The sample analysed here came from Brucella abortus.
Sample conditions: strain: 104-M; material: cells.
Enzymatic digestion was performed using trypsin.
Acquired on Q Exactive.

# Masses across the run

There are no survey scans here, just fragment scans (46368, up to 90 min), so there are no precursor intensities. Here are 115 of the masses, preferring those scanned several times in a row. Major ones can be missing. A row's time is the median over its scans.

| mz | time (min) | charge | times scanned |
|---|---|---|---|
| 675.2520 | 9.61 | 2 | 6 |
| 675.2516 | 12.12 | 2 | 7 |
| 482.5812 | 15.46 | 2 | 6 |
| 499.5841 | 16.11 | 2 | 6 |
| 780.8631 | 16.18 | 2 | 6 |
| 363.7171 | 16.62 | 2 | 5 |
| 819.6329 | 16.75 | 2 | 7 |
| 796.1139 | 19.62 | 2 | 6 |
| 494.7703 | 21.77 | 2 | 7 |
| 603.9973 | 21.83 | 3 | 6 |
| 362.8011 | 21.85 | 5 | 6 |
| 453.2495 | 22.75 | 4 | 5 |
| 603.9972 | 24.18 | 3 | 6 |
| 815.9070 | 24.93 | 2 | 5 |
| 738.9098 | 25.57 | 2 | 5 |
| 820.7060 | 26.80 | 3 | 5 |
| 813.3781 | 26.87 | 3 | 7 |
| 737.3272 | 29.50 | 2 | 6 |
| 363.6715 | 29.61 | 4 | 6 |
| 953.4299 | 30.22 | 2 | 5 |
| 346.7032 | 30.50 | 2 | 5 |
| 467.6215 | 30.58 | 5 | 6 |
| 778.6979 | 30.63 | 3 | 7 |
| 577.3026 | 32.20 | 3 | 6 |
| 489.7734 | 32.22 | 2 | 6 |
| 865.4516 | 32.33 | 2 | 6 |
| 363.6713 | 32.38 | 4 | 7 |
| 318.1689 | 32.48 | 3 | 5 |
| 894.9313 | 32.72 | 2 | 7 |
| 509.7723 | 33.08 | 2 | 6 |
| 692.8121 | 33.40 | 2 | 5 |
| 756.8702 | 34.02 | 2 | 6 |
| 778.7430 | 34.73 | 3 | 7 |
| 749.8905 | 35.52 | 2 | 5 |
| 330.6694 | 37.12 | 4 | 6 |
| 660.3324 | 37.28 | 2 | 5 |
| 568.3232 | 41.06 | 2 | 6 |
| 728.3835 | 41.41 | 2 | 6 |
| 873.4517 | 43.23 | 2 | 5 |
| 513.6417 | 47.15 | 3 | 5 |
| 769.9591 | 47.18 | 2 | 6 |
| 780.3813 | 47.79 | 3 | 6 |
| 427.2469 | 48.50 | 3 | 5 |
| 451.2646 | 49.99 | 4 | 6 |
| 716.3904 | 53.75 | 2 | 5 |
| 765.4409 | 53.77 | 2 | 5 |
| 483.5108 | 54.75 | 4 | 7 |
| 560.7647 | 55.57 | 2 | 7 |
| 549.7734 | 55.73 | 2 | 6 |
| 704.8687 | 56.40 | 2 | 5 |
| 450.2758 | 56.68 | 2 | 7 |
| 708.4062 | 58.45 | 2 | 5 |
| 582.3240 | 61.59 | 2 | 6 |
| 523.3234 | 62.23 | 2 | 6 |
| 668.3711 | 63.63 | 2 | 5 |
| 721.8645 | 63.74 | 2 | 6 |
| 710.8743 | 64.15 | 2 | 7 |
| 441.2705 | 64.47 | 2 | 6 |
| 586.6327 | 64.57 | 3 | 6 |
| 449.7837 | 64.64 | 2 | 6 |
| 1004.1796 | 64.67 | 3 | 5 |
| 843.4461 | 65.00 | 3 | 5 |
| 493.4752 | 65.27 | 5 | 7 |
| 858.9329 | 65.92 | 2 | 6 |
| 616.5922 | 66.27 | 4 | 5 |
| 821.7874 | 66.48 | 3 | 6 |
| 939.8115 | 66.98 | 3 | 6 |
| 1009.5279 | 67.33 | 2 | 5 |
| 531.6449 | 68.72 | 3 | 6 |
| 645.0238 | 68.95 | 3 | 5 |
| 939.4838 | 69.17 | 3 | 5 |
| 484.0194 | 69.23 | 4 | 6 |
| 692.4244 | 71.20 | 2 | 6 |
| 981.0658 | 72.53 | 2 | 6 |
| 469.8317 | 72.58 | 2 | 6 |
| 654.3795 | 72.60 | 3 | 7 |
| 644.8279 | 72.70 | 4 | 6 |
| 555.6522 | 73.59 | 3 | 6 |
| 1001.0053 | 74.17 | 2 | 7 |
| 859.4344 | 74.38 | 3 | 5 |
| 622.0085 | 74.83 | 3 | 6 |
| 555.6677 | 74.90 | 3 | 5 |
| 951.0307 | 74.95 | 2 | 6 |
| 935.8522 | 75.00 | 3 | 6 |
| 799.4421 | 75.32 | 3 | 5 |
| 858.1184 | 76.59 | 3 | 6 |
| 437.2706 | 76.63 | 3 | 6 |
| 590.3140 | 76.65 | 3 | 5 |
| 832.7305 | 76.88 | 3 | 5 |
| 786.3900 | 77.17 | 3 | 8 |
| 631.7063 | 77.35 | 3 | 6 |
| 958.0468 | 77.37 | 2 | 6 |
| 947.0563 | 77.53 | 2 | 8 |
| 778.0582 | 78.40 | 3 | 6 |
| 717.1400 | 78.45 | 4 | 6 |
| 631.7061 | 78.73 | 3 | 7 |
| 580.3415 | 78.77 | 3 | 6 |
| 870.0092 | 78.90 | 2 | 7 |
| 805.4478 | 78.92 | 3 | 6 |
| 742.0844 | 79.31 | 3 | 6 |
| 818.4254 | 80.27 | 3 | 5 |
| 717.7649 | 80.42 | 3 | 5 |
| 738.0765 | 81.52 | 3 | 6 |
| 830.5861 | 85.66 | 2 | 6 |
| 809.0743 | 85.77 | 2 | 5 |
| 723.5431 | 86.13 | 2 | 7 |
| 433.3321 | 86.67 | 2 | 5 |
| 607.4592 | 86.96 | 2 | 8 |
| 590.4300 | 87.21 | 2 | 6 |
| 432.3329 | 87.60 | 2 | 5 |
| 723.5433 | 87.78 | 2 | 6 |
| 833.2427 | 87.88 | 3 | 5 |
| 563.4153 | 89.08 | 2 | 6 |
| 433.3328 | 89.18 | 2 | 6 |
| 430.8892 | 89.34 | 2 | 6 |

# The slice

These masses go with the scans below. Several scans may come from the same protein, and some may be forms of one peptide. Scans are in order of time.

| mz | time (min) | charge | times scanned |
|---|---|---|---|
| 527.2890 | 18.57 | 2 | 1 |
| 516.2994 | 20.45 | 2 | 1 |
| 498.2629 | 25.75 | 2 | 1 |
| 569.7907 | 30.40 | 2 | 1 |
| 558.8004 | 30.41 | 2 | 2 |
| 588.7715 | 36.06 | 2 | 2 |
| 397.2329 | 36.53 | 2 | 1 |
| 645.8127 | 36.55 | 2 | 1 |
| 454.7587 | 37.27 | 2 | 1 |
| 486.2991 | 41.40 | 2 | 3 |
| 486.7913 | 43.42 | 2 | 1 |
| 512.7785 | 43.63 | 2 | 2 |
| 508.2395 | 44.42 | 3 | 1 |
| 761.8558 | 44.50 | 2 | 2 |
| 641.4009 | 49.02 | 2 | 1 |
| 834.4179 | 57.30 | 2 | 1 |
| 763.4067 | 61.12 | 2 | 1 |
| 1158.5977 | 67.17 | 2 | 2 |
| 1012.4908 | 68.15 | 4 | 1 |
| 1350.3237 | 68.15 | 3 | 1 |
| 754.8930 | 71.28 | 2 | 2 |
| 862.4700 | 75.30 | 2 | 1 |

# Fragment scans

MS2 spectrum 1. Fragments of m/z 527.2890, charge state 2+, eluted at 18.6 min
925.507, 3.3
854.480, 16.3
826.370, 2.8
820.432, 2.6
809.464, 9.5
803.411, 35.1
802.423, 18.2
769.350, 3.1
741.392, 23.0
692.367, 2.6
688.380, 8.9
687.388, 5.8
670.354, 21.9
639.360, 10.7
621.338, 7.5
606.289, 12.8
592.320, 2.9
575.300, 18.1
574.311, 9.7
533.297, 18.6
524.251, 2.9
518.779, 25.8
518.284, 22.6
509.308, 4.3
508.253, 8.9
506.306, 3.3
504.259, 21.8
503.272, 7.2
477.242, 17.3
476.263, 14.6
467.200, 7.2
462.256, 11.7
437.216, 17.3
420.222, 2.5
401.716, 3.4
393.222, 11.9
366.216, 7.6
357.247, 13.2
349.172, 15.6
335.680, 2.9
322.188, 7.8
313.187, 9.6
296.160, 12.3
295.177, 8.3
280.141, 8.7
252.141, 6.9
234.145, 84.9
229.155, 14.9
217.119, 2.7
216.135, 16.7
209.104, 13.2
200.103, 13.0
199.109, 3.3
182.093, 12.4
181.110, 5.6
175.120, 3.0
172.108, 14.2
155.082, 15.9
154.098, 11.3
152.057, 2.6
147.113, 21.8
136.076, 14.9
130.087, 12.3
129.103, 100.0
Annotated peaks: {"y_1": 147.113, "y_2": 234.145, "y_3": 349.172, "y_4": 462.256, "y_5": 533.297, "y_6": 670.354, "y_6^2": 335.680, "y_7": 741.392, "y_8": 854.480, "y_9": 925.507, "b_2": 200.103, "b_3": 313.187, "b_6": 592.320, "b_8": 820.432, "y_1-H2O": 129.103, "y_1-NH3": 130.087, "y_2-H2O": 216.135, "y_2-NH3": 217.119, "b_2-H2O": 182.093, "b_3-H2O": 295.177, "b_3-NH3": 296.160, "b_4-H2O": 366.216, "b_5-H2O": 503.272, "b_5-NH3": 504.259, "b_5-H2O^2": 252.141, "b_6-H2O": 574.311, "b_6-NH3": 575.300, "b_7-H2O": 687.388, "b_7-NH3": 688.380, "b_8-H2O": 802.423, "b_8-NH3": 803.411, "b_8-H2O^2": 401.716, "a_2": 172.108, "p-H2O^2": 518.284, "p-NH3^2": 518.779, "internal AH-CO": 181.110, "internal AH": 209.104, "internal AHA": 280.141, "internal LAH": 322.188, "internal ALAH": 393.222, "internal HAID": 437.216}
Sequences that fit: {"QALAHAIDSK": "99%"}

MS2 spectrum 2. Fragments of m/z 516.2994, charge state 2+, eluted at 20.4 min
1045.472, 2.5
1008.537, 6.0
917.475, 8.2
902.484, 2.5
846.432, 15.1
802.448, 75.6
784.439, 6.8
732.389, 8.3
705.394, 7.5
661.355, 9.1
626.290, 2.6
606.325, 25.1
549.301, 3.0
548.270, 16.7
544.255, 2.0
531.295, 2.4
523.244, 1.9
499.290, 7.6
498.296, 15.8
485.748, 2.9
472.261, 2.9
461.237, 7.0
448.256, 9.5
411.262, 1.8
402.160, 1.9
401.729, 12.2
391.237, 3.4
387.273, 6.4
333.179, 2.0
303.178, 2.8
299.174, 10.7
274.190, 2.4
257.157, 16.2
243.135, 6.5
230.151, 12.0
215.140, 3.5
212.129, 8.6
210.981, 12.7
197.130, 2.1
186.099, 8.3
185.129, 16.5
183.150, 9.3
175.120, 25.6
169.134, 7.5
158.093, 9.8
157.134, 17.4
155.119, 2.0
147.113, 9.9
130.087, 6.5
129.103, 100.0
Annotated peaks: {"y_1": 147.113, "y_3": 391.237, "y_4": 448.256, "y_5": 549.301, "y_6": 606.325, "y_7": 705.394, "y_8": 802.448, "y_8^2": 401.729, "b_2": 230.151, "y_1-H2O": 129.103, "y_1-NH3": 130.087, "y_5-H2O": 531.295, "y_8-H2O": 784.439}
Sequences that fit: {"TKPVGTGPFK": "99%"}

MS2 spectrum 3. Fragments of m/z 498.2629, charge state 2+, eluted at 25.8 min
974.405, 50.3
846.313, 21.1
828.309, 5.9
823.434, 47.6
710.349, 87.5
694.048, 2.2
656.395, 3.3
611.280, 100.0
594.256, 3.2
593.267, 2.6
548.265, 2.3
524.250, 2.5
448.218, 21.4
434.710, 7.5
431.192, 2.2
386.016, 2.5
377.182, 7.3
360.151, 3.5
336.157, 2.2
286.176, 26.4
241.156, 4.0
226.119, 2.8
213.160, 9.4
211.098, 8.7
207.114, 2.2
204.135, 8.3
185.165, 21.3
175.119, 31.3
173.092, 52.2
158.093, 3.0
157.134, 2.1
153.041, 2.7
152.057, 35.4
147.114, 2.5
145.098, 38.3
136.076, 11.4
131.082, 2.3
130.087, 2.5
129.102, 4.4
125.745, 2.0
Annotated peaks: {"y_1": 175.119, "y_3": 377.182, "y_4": 448.218, "y_5": 611.280, "y_6": 710.349, "y_7": 823.434, "b_2": 173.092, "b_3": 286.176, "y_1-NH3": 158.093, "y_3-NH3": 360.151, "y_4-NH3": 431.192, "y_5-H2O": 593.267, "y_5-NH3": 594.256, "a_2": 145.098, "internal IV-CO": 185.165, "internal IV": 213.160, "immonium Y": 136.076}
Sequences that fit: {"TAIVYASDR": "99%"}

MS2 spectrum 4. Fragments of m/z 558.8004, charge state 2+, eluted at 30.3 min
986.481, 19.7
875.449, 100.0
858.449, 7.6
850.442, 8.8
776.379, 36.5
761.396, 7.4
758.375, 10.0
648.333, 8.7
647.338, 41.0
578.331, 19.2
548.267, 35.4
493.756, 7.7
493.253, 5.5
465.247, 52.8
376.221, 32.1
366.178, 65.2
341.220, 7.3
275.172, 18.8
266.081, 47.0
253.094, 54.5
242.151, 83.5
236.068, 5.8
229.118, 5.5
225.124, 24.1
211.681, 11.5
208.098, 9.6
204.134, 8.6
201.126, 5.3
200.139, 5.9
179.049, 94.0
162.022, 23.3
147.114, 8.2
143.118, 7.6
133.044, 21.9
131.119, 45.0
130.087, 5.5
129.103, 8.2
Annotated peaks: {"y_1": 147.114, "y_2": 204.134, "y_3": 275.172, "y_4": 376.221, "y_6": 548.267, "y_7": 647.338, "y_8": 776.379, "y_9": 875.449, "b_2": 242.151, "b_3": 341.220, "y_1-H2O": 129.103, "y_1-NH3": 130.087, "y_8-H2O": 758.375, "y_10-NH3": 986.481, "y_10-H2O^2": 493.253, "b_2-NH3": 225.124, "internal VE-CO": 201.126, "internal VE": 229.118}
Sequences that fit: {"LQVEVGDTAGK": "99%"}

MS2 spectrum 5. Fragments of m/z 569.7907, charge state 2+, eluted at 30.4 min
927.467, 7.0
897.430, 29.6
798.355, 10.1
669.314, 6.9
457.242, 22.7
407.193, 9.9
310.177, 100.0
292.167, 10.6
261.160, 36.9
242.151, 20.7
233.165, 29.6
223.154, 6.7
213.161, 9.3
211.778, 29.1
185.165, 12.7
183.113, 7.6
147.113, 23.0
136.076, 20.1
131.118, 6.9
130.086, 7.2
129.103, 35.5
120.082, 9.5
Annotated peaks: {"y_1": 147.113, "y_7": 669.314, "y_8": 798.355, "y_9": 897.430, "b_2": 242.151, "y_1-H2O": 129.103, "y_1-NH3": 130.086}
Sequences that fit: {"LQVEVGDTAGK, carrying a sodium ion in place of a proton (+21.982 Da) at an undetermined site": "40%"}

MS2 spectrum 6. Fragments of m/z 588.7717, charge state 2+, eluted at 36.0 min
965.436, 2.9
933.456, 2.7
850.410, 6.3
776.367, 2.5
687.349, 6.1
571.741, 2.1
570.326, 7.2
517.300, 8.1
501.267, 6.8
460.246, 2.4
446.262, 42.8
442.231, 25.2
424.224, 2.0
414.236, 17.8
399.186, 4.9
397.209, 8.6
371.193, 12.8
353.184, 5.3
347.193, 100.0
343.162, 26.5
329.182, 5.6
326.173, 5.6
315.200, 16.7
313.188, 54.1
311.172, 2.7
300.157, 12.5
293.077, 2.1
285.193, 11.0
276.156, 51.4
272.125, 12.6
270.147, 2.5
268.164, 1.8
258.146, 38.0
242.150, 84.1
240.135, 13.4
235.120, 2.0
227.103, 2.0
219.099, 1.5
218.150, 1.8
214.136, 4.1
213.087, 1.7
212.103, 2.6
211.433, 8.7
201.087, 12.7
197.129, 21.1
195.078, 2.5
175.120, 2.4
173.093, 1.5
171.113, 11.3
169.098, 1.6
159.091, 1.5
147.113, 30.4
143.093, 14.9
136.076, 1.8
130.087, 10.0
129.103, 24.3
Annotated peaks: {"y_1": 147.113, "y_2": 218.150, "y_3": 315.200, "y_5": 501.267, "y_6": 687.349, "y_7": 850.410, "y_8": 965.436, "b_2": 212.103, "y_1-H2O": 129.103, "y_1-NH3": 130.087, "b_2-NH3": 195.078, "immonium Y": 136.076, "immonium W": 159.091}
Sequences that fit: {"NPDYWGEPAK": "90%"}

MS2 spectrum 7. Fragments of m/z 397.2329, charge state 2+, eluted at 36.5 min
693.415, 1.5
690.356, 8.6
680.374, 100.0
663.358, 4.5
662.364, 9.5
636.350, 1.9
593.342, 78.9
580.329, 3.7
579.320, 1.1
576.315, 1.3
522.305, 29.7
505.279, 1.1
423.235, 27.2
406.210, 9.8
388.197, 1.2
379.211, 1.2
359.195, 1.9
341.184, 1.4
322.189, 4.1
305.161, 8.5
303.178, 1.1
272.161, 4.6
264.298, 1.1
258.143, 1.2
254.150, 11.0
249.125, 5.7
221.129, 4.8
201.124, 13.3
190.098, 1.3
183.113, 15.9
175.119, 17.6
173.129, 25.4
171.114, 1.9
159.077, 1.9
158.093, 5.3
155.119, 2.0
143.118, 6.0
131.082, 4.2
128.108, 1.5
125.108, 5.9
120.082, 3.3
Annotated peaks: {"y_1": 175.119, "y_2": 322.189, "y_3": 423.235, "y_4": 522.305, "y_5": 593.342, "y_6": 680.374, "b_2": 201.124, "b_3": 272.161, "y_1-NH3": 158.093, "y_2-NH3": 305.161, "y_3-NH3": 406.210, "y_4-NH3": 505.279, "y_5-NH3": 576.315, "y_6-H2O": 662.364, "b_2-H2O": 183.113, "b_3-H2O": 254.150, "a_2": 173.129, "internal SA-CO": 131.082, "internal AV-CO": 143.118, "internal SA": 159.077, "internal AV": 171.114, "internal TF-CO": 221.129, "internal TF": 249.125, "internal SAV": 258.143, "internal SAVT": 359.195, "immonium F": 120.082}
Sequences that fit: {"LSAVTFR": "99%"}

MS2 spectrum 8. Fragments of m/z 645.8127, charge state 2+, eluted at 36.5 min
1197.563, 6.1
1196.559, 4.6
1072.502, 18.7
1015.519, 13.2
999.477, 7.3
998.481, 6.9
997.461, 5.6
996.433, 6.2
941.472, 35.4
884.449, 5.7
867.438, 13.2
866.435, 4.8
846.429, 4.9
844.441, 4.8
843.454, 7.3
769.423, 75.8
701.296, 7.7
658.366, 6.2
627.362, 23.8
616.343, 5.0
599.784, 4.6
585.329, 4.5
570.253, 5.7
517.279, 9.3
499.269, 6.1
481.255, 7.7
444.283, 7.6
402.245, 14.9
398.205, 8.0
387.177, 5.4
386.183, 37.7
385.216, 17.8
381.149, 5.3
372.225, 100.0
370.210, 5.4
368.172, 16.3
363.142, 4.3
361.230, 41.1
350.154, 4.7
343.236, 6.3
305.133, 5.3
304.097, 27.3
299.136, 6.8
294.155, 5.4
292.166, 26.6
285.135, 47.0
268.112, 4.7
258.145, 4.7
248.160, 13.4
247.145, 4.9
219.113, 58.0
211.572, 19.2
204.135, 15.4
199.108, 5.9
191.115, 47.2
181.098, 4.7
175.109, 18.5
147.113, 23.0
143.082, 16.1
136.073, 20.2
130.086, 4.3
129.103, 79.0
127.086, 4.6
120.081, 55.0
Annotated peaks: {"y_1": 147.113, "y_2": 204.135, "y_4": 372.225, "y_8": 769.423, "y_8^2": 385.216, "y_9": 884.449, "y_10": 941.472, "y_11": 1072.502, "b_2": 219.113, "b_3": 350.154, "y_1-H2O": 129.103, "y_1-NH3": 130.086, "y_3-NH3": 258.145, "y_9-H2O": 866.435, "a_2": 191.115, "internal PSN": 299.136, "internal MGD": 304.097, "internal PSNV": 398.205, "immonium F": 120.081}
Sequences that fit: {"FAMGDPSNVPAGK": "99%"}

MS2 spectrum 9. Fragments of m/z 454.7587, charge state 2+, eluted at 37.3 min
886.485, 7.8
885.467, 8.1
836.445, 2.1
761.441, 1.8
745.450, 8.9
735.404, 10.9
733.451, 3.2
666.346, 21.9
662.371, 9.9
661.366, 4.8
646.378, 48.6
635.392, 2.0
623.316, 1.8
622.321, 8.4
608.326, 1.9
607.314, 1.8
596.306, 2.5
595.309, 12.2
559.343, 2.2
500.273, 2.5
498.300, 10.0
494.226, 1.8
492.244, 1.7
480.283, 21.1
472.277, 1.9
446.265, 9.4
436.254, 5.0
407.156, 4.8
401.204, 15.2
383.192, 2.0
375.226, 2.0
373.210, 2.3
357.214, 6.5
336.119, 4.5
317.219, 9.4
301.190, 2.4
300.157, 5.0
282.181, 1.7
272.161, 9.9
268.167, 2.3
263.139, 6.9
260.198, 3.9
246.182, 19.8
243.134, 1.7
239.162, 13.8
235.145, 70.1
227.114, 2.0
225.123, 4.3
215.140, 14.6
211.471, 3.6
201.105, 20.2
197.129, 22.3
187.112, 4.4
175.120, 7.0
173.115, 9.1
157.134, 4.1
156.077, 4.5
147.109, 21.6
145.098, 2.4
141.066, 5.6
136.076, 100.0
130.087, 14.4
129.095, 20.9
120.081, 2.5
Annotated peaks: {"y_2": 246.182, "y_3": 375.226, "y_4": 446.265, "y_5": 559.343, "y_6": 646.378, "y_7": 745.450, "b_2": 263.139, "y_1-NH3": 130.087, "y_3-H2O": 357.214, "a_2": 235.145, "internal SLA": 272.161, "internal AEV": 300.157, "internal SLAE": 401.204, "immonium Y": 136.076}
Sequences that fit: {"YVSLAEVK": "99%"}
Another precursor seems to contribute: ELADYGLK (2+, m/z 454.74): b_2 243.134, y_2 260.198, y_3 317.219, y_4 480.283, y_5 595.309, y_6 666.346

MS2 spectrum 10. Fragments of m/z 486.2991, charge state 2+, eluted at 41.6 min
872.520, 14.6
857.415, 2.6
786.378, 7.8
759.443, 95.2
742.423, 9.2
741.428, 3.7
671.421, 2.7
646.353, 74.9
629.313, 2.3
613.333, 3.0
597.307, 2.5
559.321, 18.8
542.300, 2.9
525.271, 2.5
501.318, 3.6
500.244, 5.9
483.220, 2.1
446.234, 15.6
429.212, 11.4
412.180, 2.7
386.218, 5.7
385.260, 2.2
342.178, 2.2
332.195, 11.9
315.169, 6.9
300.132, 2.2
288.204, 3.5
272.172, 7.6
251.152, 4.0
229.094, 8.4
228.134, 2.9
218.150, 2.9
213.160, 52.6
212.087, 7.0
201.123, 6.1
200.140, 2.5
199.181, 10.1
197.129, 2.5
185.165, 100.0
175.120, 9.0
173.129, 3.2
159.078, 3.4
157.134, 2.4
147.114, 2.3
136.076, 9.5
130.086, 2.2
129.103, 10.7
Annotated peaks: {"y_1": 147.114, "y_2": 218.150, "y_3": 332.195, "y_4": 446.234, "y_5": 559.321, "y_6": 646.353, "y_7": 759.443, "y_8": 872.520, "b_2": 213.160, "y_1-H2O": 129.103, "y_1-NH3": 130.086, "y_2-H2O": 200.140, "y_2-NH3": 201.123, "y_3-NH3": 315.169, "y_4-NH3": 429.212, "y_5-NH3": 542.300, "y_7-H2O": 741.428, "a_2": 185.165, "internal LN": 228.134, "internal NN": 229.094, "internal NNA": 300.132, "internal LNN": 342.178}
Sequences that fit: {"VLLSLNNAK": "99%"}

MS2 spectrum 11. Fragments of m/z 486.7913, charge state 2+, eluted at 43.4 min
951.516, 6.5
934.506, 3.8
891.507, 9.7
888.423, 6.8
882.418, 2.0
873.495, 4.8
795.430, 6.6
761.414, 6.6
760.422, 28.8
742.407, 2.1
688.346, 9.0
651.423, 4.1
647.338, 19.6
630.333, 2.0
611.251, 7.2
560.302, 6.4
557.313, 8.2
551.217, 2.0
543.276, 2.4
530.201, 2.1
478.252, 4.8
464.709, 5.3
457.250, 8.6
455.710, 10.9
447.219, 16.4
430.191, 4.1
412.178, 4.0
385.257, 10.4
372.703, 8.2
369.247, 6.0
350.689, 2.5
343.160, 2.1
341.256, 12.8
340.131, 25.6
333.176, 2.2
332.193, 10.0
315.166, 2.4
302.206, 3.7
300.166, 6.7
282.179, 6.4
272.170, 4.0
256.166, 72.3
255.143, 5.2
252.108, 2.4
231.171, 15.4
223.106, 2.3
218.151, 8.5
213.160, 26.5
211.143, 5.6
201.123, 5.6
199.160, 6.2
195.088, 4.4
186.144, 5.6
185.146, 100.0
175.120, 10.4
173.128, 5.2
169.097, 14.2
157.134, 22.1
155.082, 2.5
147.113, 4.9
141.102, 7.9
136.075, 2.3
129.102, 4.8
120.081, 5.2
Compared with scan 10, this peptide measures about 0.98 Da heavier. Recurring here: that scan's b_2, y_1, y_2 and y_3. Moved by the same mass: that scan's y_4 to 447.219, y_5 to 560.302, y_6 to 647.338, y_7 to 760.422, y_8 to 873.495.
Annotated peaks: {"y_1": 147.113, "y_2": 218.151, "y_3": 332.193, "y_4": 447.219, "y_5": 560.302, "y_6": 647.338, "y_7": 760.422, "y_8": 873.495, "b_2": 213.160, "y_1-H2O": 129.102, "y_2-NH3": 201.123, "y_3-NH3": 315.166, "y_4-NH3": 430.191, "y_5-NH3": 543.276, "y_7-H2O": 742.407, "internal LN[+0.9840]N": 343.160}
Sequences that fit: {"VLLSLN[+0.9840]NAK": "80%", "VLLSLNN[+0.9840]AK": "20%"}
Same sequence; the site is what is uncertain.

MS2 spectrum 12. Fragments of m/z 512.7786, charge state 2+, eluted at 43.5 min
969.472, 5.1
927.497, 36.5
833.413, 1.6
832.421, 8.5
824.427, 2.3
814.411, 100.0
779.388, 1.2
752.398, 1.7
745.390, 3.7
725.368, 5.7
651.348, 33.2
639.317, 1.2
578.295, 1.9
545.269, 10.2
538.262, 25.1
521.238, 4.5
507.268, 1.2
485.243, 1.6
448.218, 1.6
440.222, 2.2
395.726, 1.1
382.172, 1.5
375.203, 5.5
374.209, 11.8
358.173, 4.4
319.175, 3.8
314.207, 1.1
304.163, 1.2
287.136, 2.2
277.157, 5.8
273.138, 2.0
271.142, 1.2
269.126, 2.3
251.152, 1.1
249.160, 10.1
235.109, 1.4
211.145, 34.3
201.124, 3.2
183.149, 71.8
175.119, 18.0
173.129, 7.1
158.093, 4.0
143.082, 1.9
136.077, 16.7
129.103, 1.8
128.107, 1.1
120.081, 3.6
Annotated peaks: {"y_1": 175.119, "y_2": 304.163, "y_3": 375.203, "y_4": 538.262, "y_5": 651.348, "y_6": 814.411, "y_7": 927.497, "b_2": 211.145, "b_3": 374.209, "y_1-NH3": 158.093, "y_2-NH3": 287.136, "y_3-NH3": 358.173, "y_4-NH3": 521.238, "b_7-H2O": 832.421, "a_2": 183.149, "internal YA": 235.109, "internal LY-CO": 249.160, "internal LY": 277.157, "internal YIY": 440.222, "immonium Y": 136.077}
Sequences that fit: {"PLYIYAER": "90%"}

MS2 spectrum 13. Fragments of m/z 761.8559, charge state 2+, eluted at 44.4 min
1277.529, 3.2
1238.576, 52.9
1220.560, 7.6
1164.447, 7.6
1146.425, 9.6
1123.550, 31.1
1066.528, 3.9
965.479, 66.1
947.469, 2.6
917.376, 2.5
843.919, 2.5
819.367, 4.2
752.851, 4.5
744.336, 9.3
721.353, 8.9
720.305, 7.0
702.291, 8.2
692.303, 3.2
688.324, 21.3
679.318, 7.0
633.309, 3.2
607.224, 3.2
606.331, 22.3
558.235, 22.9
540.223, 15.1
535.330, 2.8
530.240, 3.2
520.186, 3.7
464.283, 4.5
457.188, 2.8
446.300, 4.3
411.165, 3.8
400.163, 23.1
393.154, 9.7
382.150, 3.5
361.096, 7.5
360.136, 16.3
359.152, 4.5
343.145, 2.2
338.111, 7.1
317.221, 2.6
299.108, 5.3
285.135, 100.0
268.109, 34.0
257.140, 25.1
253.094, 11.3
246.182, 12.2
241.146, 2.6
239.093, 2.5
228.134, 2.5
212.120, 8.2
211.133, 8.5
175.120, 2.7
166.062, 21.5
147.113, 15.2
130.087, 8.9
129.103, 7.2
Annotated peaks: {"y_1": 147.113, "y_2": 246.182, "y_4": 446.300, "y_5": 606.331, "y_6": 721.353, "y_8": 965.479, "y_9": 1066.528, "y_10": 1123.550, "y_11": 1238.576, "y_12^2": 688.324, "b_2": 285.135, "b_3": 400.163, "b_4": 457.188, "b_5": 558.235, "b_8": 917.376, "b_10": 1164.447, "b_11": 1277.529, "y_1-H2O": 129.103, "y_1-NH3": 130.087, "y_8-H2O": 947.469, "y_11-H2O": 1220.560, "y_12-H2O^2": 679.318, "b_3-H2O": 382.150, "b_5-H2O": 540.223, "b_10-H2O": 1146.425, "a_2": 257.140, "a_5": 530.240, "p-H2O^2": 752.851, "internal HD": 253.094, "internal HDGT": 411.165, "internal PFDC[+57.0215]": 520.186, "internal PFDC[+57.0215]S": 607.224, "internal PFDC[+57.0215]SI": 720.305}
Sequences that fit: {"FHDGTPFDC[+57.0215]SIVK": "99%"}

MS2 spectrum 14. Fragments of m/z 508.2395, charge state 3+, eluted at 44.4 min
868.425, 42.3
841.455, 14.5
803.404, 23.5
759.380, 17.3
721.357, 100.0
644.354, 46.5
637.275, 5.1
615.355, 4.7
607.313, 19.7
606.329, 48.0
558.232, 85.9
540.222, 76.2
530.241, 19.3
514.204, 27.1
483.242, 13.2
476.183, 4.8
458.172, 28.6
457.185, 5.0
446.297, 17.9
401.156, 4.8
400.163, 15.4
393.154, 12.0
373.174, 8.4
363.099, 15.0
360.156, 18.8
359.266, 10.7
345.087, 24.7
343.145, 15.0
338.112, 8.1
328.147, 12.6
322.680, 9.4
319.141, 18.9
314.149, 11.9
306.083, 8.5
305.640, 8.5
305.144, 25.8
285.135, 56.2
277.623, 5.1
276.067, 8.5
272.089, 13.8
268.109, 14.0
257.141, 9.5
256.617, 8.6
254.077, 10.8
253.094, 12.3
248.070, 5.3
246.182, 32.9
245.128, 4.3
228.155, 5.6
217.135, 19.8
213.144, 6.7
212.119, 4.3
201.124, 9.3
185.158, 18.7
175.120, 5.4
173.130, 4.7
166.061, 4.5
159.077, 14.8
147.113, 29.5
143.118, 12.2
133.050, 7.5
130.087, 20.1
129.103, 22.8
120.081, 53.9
Same neutral mass as scan 13, in a different charge state and at about the same time. Recurring here: scan 13's b_3, b_4, b_5, y_1, y_2, y_4, y_5 and y_6.
Annotated peaks: {"y_1": 147.113, "y_2": 246.182, "y_3": 359.266, "y_4": 446.297, "y_5": 606.329, "y_6": 721.357, "y_7": 868.425, "y_8^2": 483.242, "b_2": 285.135, "b_3": 400.163, "b_4": 457.185, "b_5": 558.232, "b_6^2": 328.147, "y_1-H2O": 129.103, "y_1-NH3": 130.087, "b_5-H2O": 540.222, "b_6-H2O": 637.275, "b_6-H2O^2": 319.141, "a_2": 257.141, "internal GT": 159.077, "internal SI-CO": 173.130, "internal SI": 201.124, "internal PF-CO": 217.135, "internal PF": 245.128, "internal C[+57.0215]S": 248.070, "internal HD": 253.094, "internal DC[+57.0215]": 276.067, "internal DC[+57.0215]S-H2O": 345.087, "internal PFD": 360.156, "internal DC[+57.0215]S": 363.099, "internal DC[+57.0215]SI": 476.183, "immonium F": 120.081}
Sequences that fit: {"FHDGTPFDC[+57.0215]SIVK": "99%"}

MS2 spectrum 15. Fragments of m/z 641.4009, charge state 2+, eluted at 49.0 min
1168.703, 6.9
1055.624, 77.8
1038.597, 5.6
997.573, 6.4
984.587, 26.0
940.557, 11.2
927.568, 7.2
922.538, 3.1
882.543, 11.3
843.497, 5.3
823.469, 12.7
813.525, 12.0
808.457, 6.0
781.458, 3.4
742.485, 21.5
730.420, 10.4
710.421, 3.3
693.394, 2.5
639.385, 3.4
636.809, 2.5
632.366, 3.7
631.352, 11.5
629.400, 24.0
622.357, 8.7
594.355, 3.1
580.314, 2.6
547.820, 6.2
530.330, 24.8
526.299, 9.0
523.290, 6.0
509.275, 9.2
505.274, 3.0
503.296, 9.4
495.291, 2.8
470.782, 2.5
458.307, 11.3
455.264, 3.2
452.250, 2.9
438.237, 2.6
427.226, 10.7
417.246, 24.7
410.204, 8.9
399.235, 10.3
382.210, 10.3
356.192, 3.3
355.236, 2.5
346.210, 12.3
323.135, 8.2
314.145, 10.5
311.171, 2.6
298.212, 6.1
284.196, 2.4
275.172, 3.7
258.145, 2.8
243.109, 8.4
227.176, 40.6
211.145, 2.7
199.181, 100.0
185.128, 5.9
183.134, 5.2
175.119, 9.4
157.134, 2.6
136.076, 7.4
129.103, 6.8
Annotated peaks: {"y_2": 275.172, "y_3": 346.210, "y_4": 417.246, "y_5": 530.330, "y_6": 629.400, "y_7": 742.485, "y_8": 813.525, "y_9": 927.568, "y_10": 984.587, "y_11": 1055.624, "y_12": 1168.703, "b_2": 227.176, "b_3": 298.212, "b_4": 355.236, "y_1-H2O": 129.103, "y_2-NH3": 258.145, "y_4-H2O": 399.235, "y_11-NH3": 1038.597, "b_5-NH3": 452.250, "b_6-NH3": 523.290, "a_2": 199.181, "internal IA-CO": 157.134, "internal IA": 185.128, "internal AGN": 243.109, "internal ALV": 284.196, "internal AGNA": 314.145, "internal IAGN": 356.192}
Sequences that fit: {"IIAGNALVIAAQK": "99%"}
Another precursor seems to contribute: EGPGPLVQSLAGR (2+, m/z 640.85): y_1 175.119, y_5 503.296, y_6 631.352, y_7 730.420, y_9 940.557

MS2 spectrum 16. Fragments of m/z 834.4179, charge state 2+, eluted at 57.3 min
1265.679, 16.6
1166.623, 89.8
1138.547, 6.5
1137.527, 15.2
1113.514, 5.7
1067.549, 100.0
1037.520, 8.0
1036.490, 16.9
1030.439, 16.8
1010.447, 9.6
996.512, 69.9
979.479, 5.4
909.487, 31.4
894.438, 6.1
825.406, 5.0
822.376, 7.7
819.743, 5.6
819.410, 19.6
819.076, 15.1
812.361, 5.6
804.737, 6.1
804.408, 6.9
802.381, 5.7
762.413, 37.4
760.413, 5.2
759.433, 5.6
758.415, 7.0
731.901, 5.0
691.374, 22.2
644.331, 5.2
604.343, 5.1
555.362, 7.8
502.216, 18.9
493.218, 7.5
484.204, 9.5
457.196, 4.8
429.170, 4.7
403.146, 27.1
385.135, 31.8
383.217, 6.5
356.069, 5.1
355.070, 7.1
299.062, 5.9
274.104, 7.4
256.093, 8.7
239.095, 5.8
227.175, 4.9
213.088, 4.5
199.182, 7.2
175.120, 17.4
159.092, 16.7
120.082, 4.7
Annotated peaks: {"y_1": 175.120, "y_6": 604.343, "y_7": 691.374, "y_8": 762.413, "y_9": 909.487, "y_10": 996.512, "y_11": 1067.549, "y_12": 1166.623, "y_13": 1265.679, "b_3": 274.104, "b_4": 403.146, "b_5": 502.216, "y_10-NH3": 979.479, "b_3-H2O": 256.093, "b_4-H2O": 385.135, "b_5-H2O": 484.204, "p-H2O^2": 825.406, "immonium F": 120.082}
Sequences that fit: {"DGTEVVASFASSSALAR": "99%"}

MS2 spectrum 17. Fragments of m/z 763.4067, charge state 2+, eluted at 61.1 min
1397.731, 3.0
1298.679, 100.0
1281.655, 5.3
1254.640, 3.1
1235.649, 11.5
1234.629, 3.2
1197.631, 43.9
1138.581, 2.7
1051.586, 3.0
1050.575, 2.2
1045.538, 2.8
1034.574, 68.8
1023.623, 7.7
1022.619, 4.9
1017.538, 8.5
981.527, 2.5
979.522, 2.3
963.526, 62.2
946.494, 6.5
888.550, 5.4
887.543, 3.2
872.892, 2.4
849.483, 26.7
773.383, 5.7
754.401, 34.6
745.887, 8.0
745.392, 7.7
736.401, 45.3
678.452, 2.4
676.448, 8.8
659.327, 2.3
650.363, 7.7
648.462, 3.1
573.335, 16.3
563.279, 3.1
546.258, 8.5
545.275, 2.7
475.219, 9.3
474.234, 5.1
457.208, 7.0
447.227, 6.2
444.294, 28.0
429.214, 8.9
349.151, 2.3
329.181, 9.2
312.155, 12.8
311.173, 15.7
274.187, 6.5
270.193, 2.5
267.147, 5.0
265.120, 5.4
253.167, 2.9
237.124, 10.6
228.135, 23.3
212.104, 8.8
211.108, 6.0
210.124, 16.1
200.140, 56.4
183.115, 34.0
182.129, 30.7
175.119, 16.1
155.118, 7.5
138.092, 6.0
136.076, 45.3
Annotated peaks: {"y_1": 175.119, "y_2": 274.187, "y_4": 444.294, "y_5": 573.335, "y_6": 736.401, "y_7": 849.483, "y_8": 963.526, "y_9": 1034.574, "y_10": 1197.631, "y_11": 1298.679, "y_12": 1397.731, "b_2": 228.135, "b_3": 329.181, "b_5": 563.279, "y_8-NH3": 946.494, "y_9-NH3": 1017.538, "y_11-NH3": 1281.655, "b_2-H2O": 210.124, "b_2-NH3": 211.108, "b_3-H2O": 311.173, "b_3-NH3": 312.155, "b_4-H2O": 474.234, "b_4-NH3": 475.219, "b_5-H2O": 545.275, "b_5-NH3": 546.258, "b_7-NH3": 773.383, "b_11-H2O": 1234.629, "a_2": 200.140, "p-H2O^2": 754.401, "internal TY-CO": 237.124, "internal TY": 265.120, "internal YAN": 349.151, "immonium Y": 136.076}
Sequences that fit: {"QVTYANLYEGLVR": "99%"}
Another precursor seems to contribute: LRPPLVPNYPSASEIGAIYAR (3+, m/z 762.09): b_2 270.193, y_6 650.363, b_6 676.448, b_8 887.543, y_9 979.522

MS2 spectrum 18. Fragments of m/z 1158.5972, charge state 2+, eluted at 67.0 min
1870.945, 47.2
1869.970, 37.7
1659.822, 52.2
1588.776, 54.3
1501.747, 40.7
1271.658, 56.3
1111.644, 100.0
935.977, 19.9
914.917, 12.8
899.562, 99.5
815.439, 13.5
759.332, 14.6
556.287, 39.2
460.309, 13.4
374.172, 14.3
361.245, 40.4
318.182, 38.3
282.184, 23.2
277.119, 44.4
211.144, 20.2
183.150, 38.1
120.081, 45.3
Annotated peaks: {"y_3": 361.245, "y_4": 460.309, "y_9": 899.562, "y_11": 1111.644, "y_12": 1271.658, "y_14": 1501.747, "y_15": 1588.776, "y_16": 1659.822, "y_18": 1869.970, "b_3": 318.182, "b_8": 815.439, "internal PI-CO": 183.150, "internal PI": 211.144, "internal FE": 277.119, "internal PIA": 282.184, "internal FEP": 374.172, "immonium F": 120.081}
Sequences that fit: {"GLFEPIASTEC[+57.0215]PDPATAVVTLK": "90%"}

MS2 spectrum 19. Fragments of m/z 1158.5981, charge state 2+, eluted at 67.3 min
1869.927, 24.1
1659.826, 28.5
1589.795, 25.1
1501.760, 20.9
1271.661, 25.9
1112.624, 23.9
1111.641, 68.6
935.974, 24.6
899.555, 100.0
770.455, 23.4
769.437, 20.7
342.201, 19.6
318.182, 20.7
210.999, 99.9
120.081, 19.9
The same precursor as scan 18 and at about the same time. Shared peaks include that scan's b_3, y_9, y_11, y_12, y_14 and y_16.
Annotated peaks: {"y_9": 899.555, "y_11": 1111.641, "y_12": 1271.661, "y_14": 1501.760, "y_16": 1659.826, "y_18": 1869.927, "b_3": 318.182, "immonium F": 120.081}
Sequences that fit: {"GLFEPIASTEC[+57.0215]PDPATAVVTLK": "90%"}

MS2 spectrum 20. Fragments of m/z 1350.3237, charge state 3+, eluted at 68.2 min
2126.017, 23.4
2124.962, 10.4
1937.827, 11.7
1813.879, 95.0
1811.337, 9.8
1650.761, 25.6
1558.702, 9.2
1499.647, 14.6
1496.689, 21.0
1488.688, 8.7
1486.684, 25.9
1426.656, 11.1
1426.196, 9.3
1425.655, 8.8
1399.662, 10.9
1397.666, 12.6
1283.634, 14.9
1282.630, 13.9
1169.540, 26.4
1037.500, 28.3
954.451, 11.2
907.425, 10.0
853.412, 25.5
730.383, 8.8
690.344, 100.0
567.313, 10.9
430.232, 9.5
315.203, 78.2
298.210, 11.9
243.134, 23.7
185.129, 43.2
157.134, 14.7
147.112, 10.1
Annotated peaks: {"y_1": 147.112, "y_3": 315.203, "y_4": 430.232, "y_6": 690.344, "y_7": 853.412, "y_8": 954.451, "y_10": 1169.540, "y_11": 1282.630, "y_12": 1397.666, "y_16": 1813.879, "y_16^2": 907.425, "b_2": 185.129, "b_3": 298.210, "b_6-H2O": 567.313, "b_7-H2O": 730.383, "a_2": 157.134, "internal IE": 243.134, "y_11 isotope": 1283.634}
Sequences that fit: {"ALIEGTYSGFGTPIGSHYAPVDPGYVDLSQTYPYDPAK as its M+2 isotope": "90%"}

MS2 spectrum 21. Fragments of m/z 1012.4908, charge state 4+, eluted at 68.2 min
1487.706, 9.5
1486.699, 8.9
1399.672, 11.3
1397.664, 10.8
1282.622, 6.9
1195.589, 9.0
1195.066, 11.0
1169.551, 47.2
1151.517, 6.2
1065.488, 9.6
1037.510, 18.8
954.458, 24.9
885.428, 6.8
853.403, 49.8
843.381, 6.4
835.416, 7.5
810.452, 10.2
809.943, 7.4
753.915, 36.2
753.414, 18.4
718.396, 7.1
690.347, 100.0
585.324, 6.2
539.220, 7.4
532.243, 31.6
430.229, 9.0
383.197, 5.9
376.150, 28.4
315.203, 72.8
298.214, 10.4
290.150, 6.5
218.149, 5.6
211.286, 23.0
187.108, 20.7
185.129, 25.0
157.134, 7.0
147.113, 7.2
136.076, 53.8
Annotated peaks: {"y_1": 147.113, "y_2": 218.149, "y_3": 315.203, "y_4": 430.229, "y_6": 690.347, "y_7": 853.403, "y_8": 954.458, "y_10": 1169.551, "y_11": 1282.622, "y_12": 1397.664, "b_2": 185.129, "b_3": 298.214, "b_6": 585.324, "b_8": 835.416, "y_9-NH3": 1065.488, "a_2": 157.134, "internal PYD": 376.150, "internal PGYVD": 532.243, "immonium Y": 136.076}
Sequences that fit: {"ALIEGTYSGFGTPIGSHYAPVDPGYVDLSQTYPYDPAK": "90%"}

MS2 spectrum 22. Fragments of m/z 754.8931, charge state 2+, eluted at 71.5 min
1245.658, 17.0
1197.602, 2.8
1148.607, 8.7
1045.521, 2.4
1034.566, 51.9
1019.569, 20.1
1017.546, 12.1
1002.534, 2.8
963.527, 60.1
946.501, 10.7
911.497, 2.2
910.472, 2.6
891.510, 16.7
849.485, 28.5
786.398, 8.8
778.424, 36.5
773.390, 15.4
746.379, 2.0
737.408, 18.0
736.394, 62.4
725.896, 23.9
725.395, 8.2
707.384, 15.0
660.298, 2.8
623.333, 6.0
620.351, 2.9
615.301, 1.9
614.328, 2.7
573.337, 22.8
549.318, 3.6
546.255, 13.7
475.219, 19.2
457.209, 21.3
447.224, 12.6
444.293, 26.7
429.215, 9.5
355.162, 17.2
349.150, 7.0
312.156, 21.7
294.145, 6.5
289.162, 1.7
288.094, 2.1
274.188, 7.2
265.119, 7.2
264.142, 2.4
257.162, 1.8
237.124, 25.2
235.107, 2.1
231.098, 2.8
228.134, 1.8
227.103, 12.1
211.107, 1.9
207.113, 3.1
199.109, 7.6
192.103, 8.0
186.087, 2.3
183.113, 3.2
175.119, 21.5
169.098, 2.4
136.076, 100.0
Relative to scan 17, the neutral mass is about 17.03 Da lighter. Recurring here: scan 17's y_1, y_2, y_4, y_5, y_6, y_7, y_8 and y_9. Shifted by that mass: that scan's b_2 to 211.107, b_3 to 312.156, b_5 to 546.255.
Annotated peaks: {"y_1": 175.119, "y_2": 274.188, "y_4": 444.293, "y_5": 573.337, "y_6": 736.394, "y_7": 849.485, "y_8": 963.527, "y_9": 1034.566, "b_2": 211.107, "b_3": 312.156, "b_4": 475.219, "b_5": 546.255, "b_6": 660.298, "b_7": 773.390, "y_2-NH3": 257.162, "y_8-NH3": 946.501, "y_9-NH3": 1017.546, "b_3-H2O": 294.145, "b_4-H2O": 457.209, "a_2": 183.113, "a_4": 447.224, "p-NH3^2": 746.379, "internal AN": 186.087, "internal YA-CO": 207.113, "internal NL": 228.134, "internal YA": 235.107, "internal TY-CO": 237.124, "internal TY": 265.119, "internal YAN": 349.150, "immonium Y": 136.076}
Sequences that fit: {"[-17.0265]-QVTYANLYEGLVR": "99%"}

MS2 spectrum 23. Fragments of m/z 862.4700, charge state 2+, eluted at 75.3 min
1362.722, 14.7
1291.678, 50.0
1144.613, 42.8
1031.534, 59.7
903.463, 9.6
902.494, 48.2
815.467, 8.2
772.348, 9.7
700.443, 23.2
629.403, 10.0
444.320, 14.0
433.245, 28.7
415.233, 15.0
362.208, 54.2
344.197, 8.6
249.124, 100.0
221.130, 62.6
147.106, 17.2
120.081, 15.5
Annotated peaks: {"y_4": 444.320, "y_6": 629.403, "y_7": 700.443, "y_8": 815.467, "y_9": 902.494, "y_10": 1031.534, "y_11": 1144.613, "y_12": 1291.678, "y_13": 1362.722, "b_2": 249.124, "b_3": 362.208, "b_4": 433.245, "b_3-H2O": 344.197, "b_4-H2O": 415.233, "a_2": 221.130, "immonium F": 120.081}
Sequences that fit: {"TFLAFLESDAGQAIIK": "99%"}

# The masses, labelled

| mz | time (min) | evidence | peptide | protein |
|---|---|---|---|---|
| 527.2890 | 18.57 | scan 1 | QALAHAIDSK | ABC transporter, periplasmic substrate-binding protein (Q576V0) |
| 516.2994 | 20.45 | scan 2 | TKPVGTGPFK | ABC transporter, periplasmic substrate-binding protein (Q576V0) |
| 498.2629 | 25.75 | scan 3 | TAIVYASDR | modA |
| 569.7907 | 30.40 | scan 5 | LQVEVGDTAGK with a sodium ion in place of a proton (+21.982 Da) (unlocalised) (only a guess) | ABC transporter, periplasmic substrate-binding protein (Q576V0), if the peptide is right |
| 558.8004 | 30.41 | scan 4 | LQVEVGDTAGK | ABC transporter, periplasmic substrate-binding protein (Q576V0) |
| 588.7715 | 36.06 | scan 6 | NPDYWGEPAK | ABC transporter, periplasmic substrate-binding protein (Q576V0) |
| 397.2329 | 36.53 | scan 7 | LSAVTFR | ABC transporter, periplasmic substrate-binding protein (Q576V0) |
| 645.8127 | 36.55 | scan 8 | FAMGDPSNVPAGK | modA |
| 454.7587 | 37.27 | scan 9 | YVSLAEVK | modA |
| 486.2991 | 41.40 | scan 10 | VLLSLNNAK | ABC transporter, periplasmic substrate-binding protein (Q576V0) |
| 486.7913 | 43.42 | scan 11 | VLLSLN[+0.9840]NAK (site uncertain) | ABC transporter, periplasmic substrate-binding protein (Q576V0) |
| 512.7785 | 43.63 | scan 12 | PLYIYAER | clpX |
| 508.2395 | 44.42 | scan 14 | FHDGTPFDC[+57.0215]SIVK | ABC transporter, periplasmic substrate-binding protein (Q576V0) |
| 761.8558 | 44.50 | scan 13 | FHDGTPFDC[+57.0215]SIVK | ABC transporter, periplasmic substrate-binding protein (Q576V0) |
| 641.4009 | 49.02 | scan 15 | IIAGNALVIAAQK | modA |
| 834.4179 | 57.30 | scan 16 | DGTEVVASFASSSALAR | modA |
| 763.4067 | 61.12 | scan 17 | QVTYANLYEGLVR | ABC transporter, periplasmic substrate-binding protein (Q576V0) |
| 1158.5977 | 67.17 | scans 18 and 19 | GLFEPIASTEC[+57.0215]PDPATAVVTLK | ABC transporter, periplasmic substrate-binding protein (Q576V0) |
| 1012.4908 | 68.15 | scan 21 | ALIEGTYSGFGTPIGSHYAPVDPGYVDLSQTYPYDPAK | ABC transporter, periplasmic substrate-binding protein (Q576V0) |
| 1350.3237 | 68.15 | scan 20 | ALIEGTYSGFGTPIGSHYAPVDPGYVDLSQTYPYDPAK as its M+2 isotope | ABC transporter, periplasmic substrate-binding protein (Q576V0) |
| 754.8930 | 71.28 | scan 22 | [-17.0265]-QVTYANLYEGLVR | ABC transporter, periplasmic substrate-binding protein (Q576V0) |
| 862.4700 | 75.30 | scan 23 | TFLAFLESDAGQAIIK | modA |

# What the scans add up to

- Scans 1, 2, 4, 6, 7, 10, 11, 13, 14, 17, 18, 19, 20, 21 and 22: 10 peptides of ABC transporter, periplasmic substrate-binding protein (BruAb2_0952, Q576V0). These scans cover residues 50-62, 96-108, 125-146, 174-183, 198-214, 252-271 and 281-328 of its 492 residues. Scan 5 may belong here too.
- Scans 3, 8, 9, 15, 16 and 23: 6 peptides of ModeA, molybdenum ABC transporter, periplasmic molybdenum-binding protein (modA, Q579Z5). These scans cover residues 49-65, 100-112, 128-140, 171-187 and 224-239 of its 251 residues.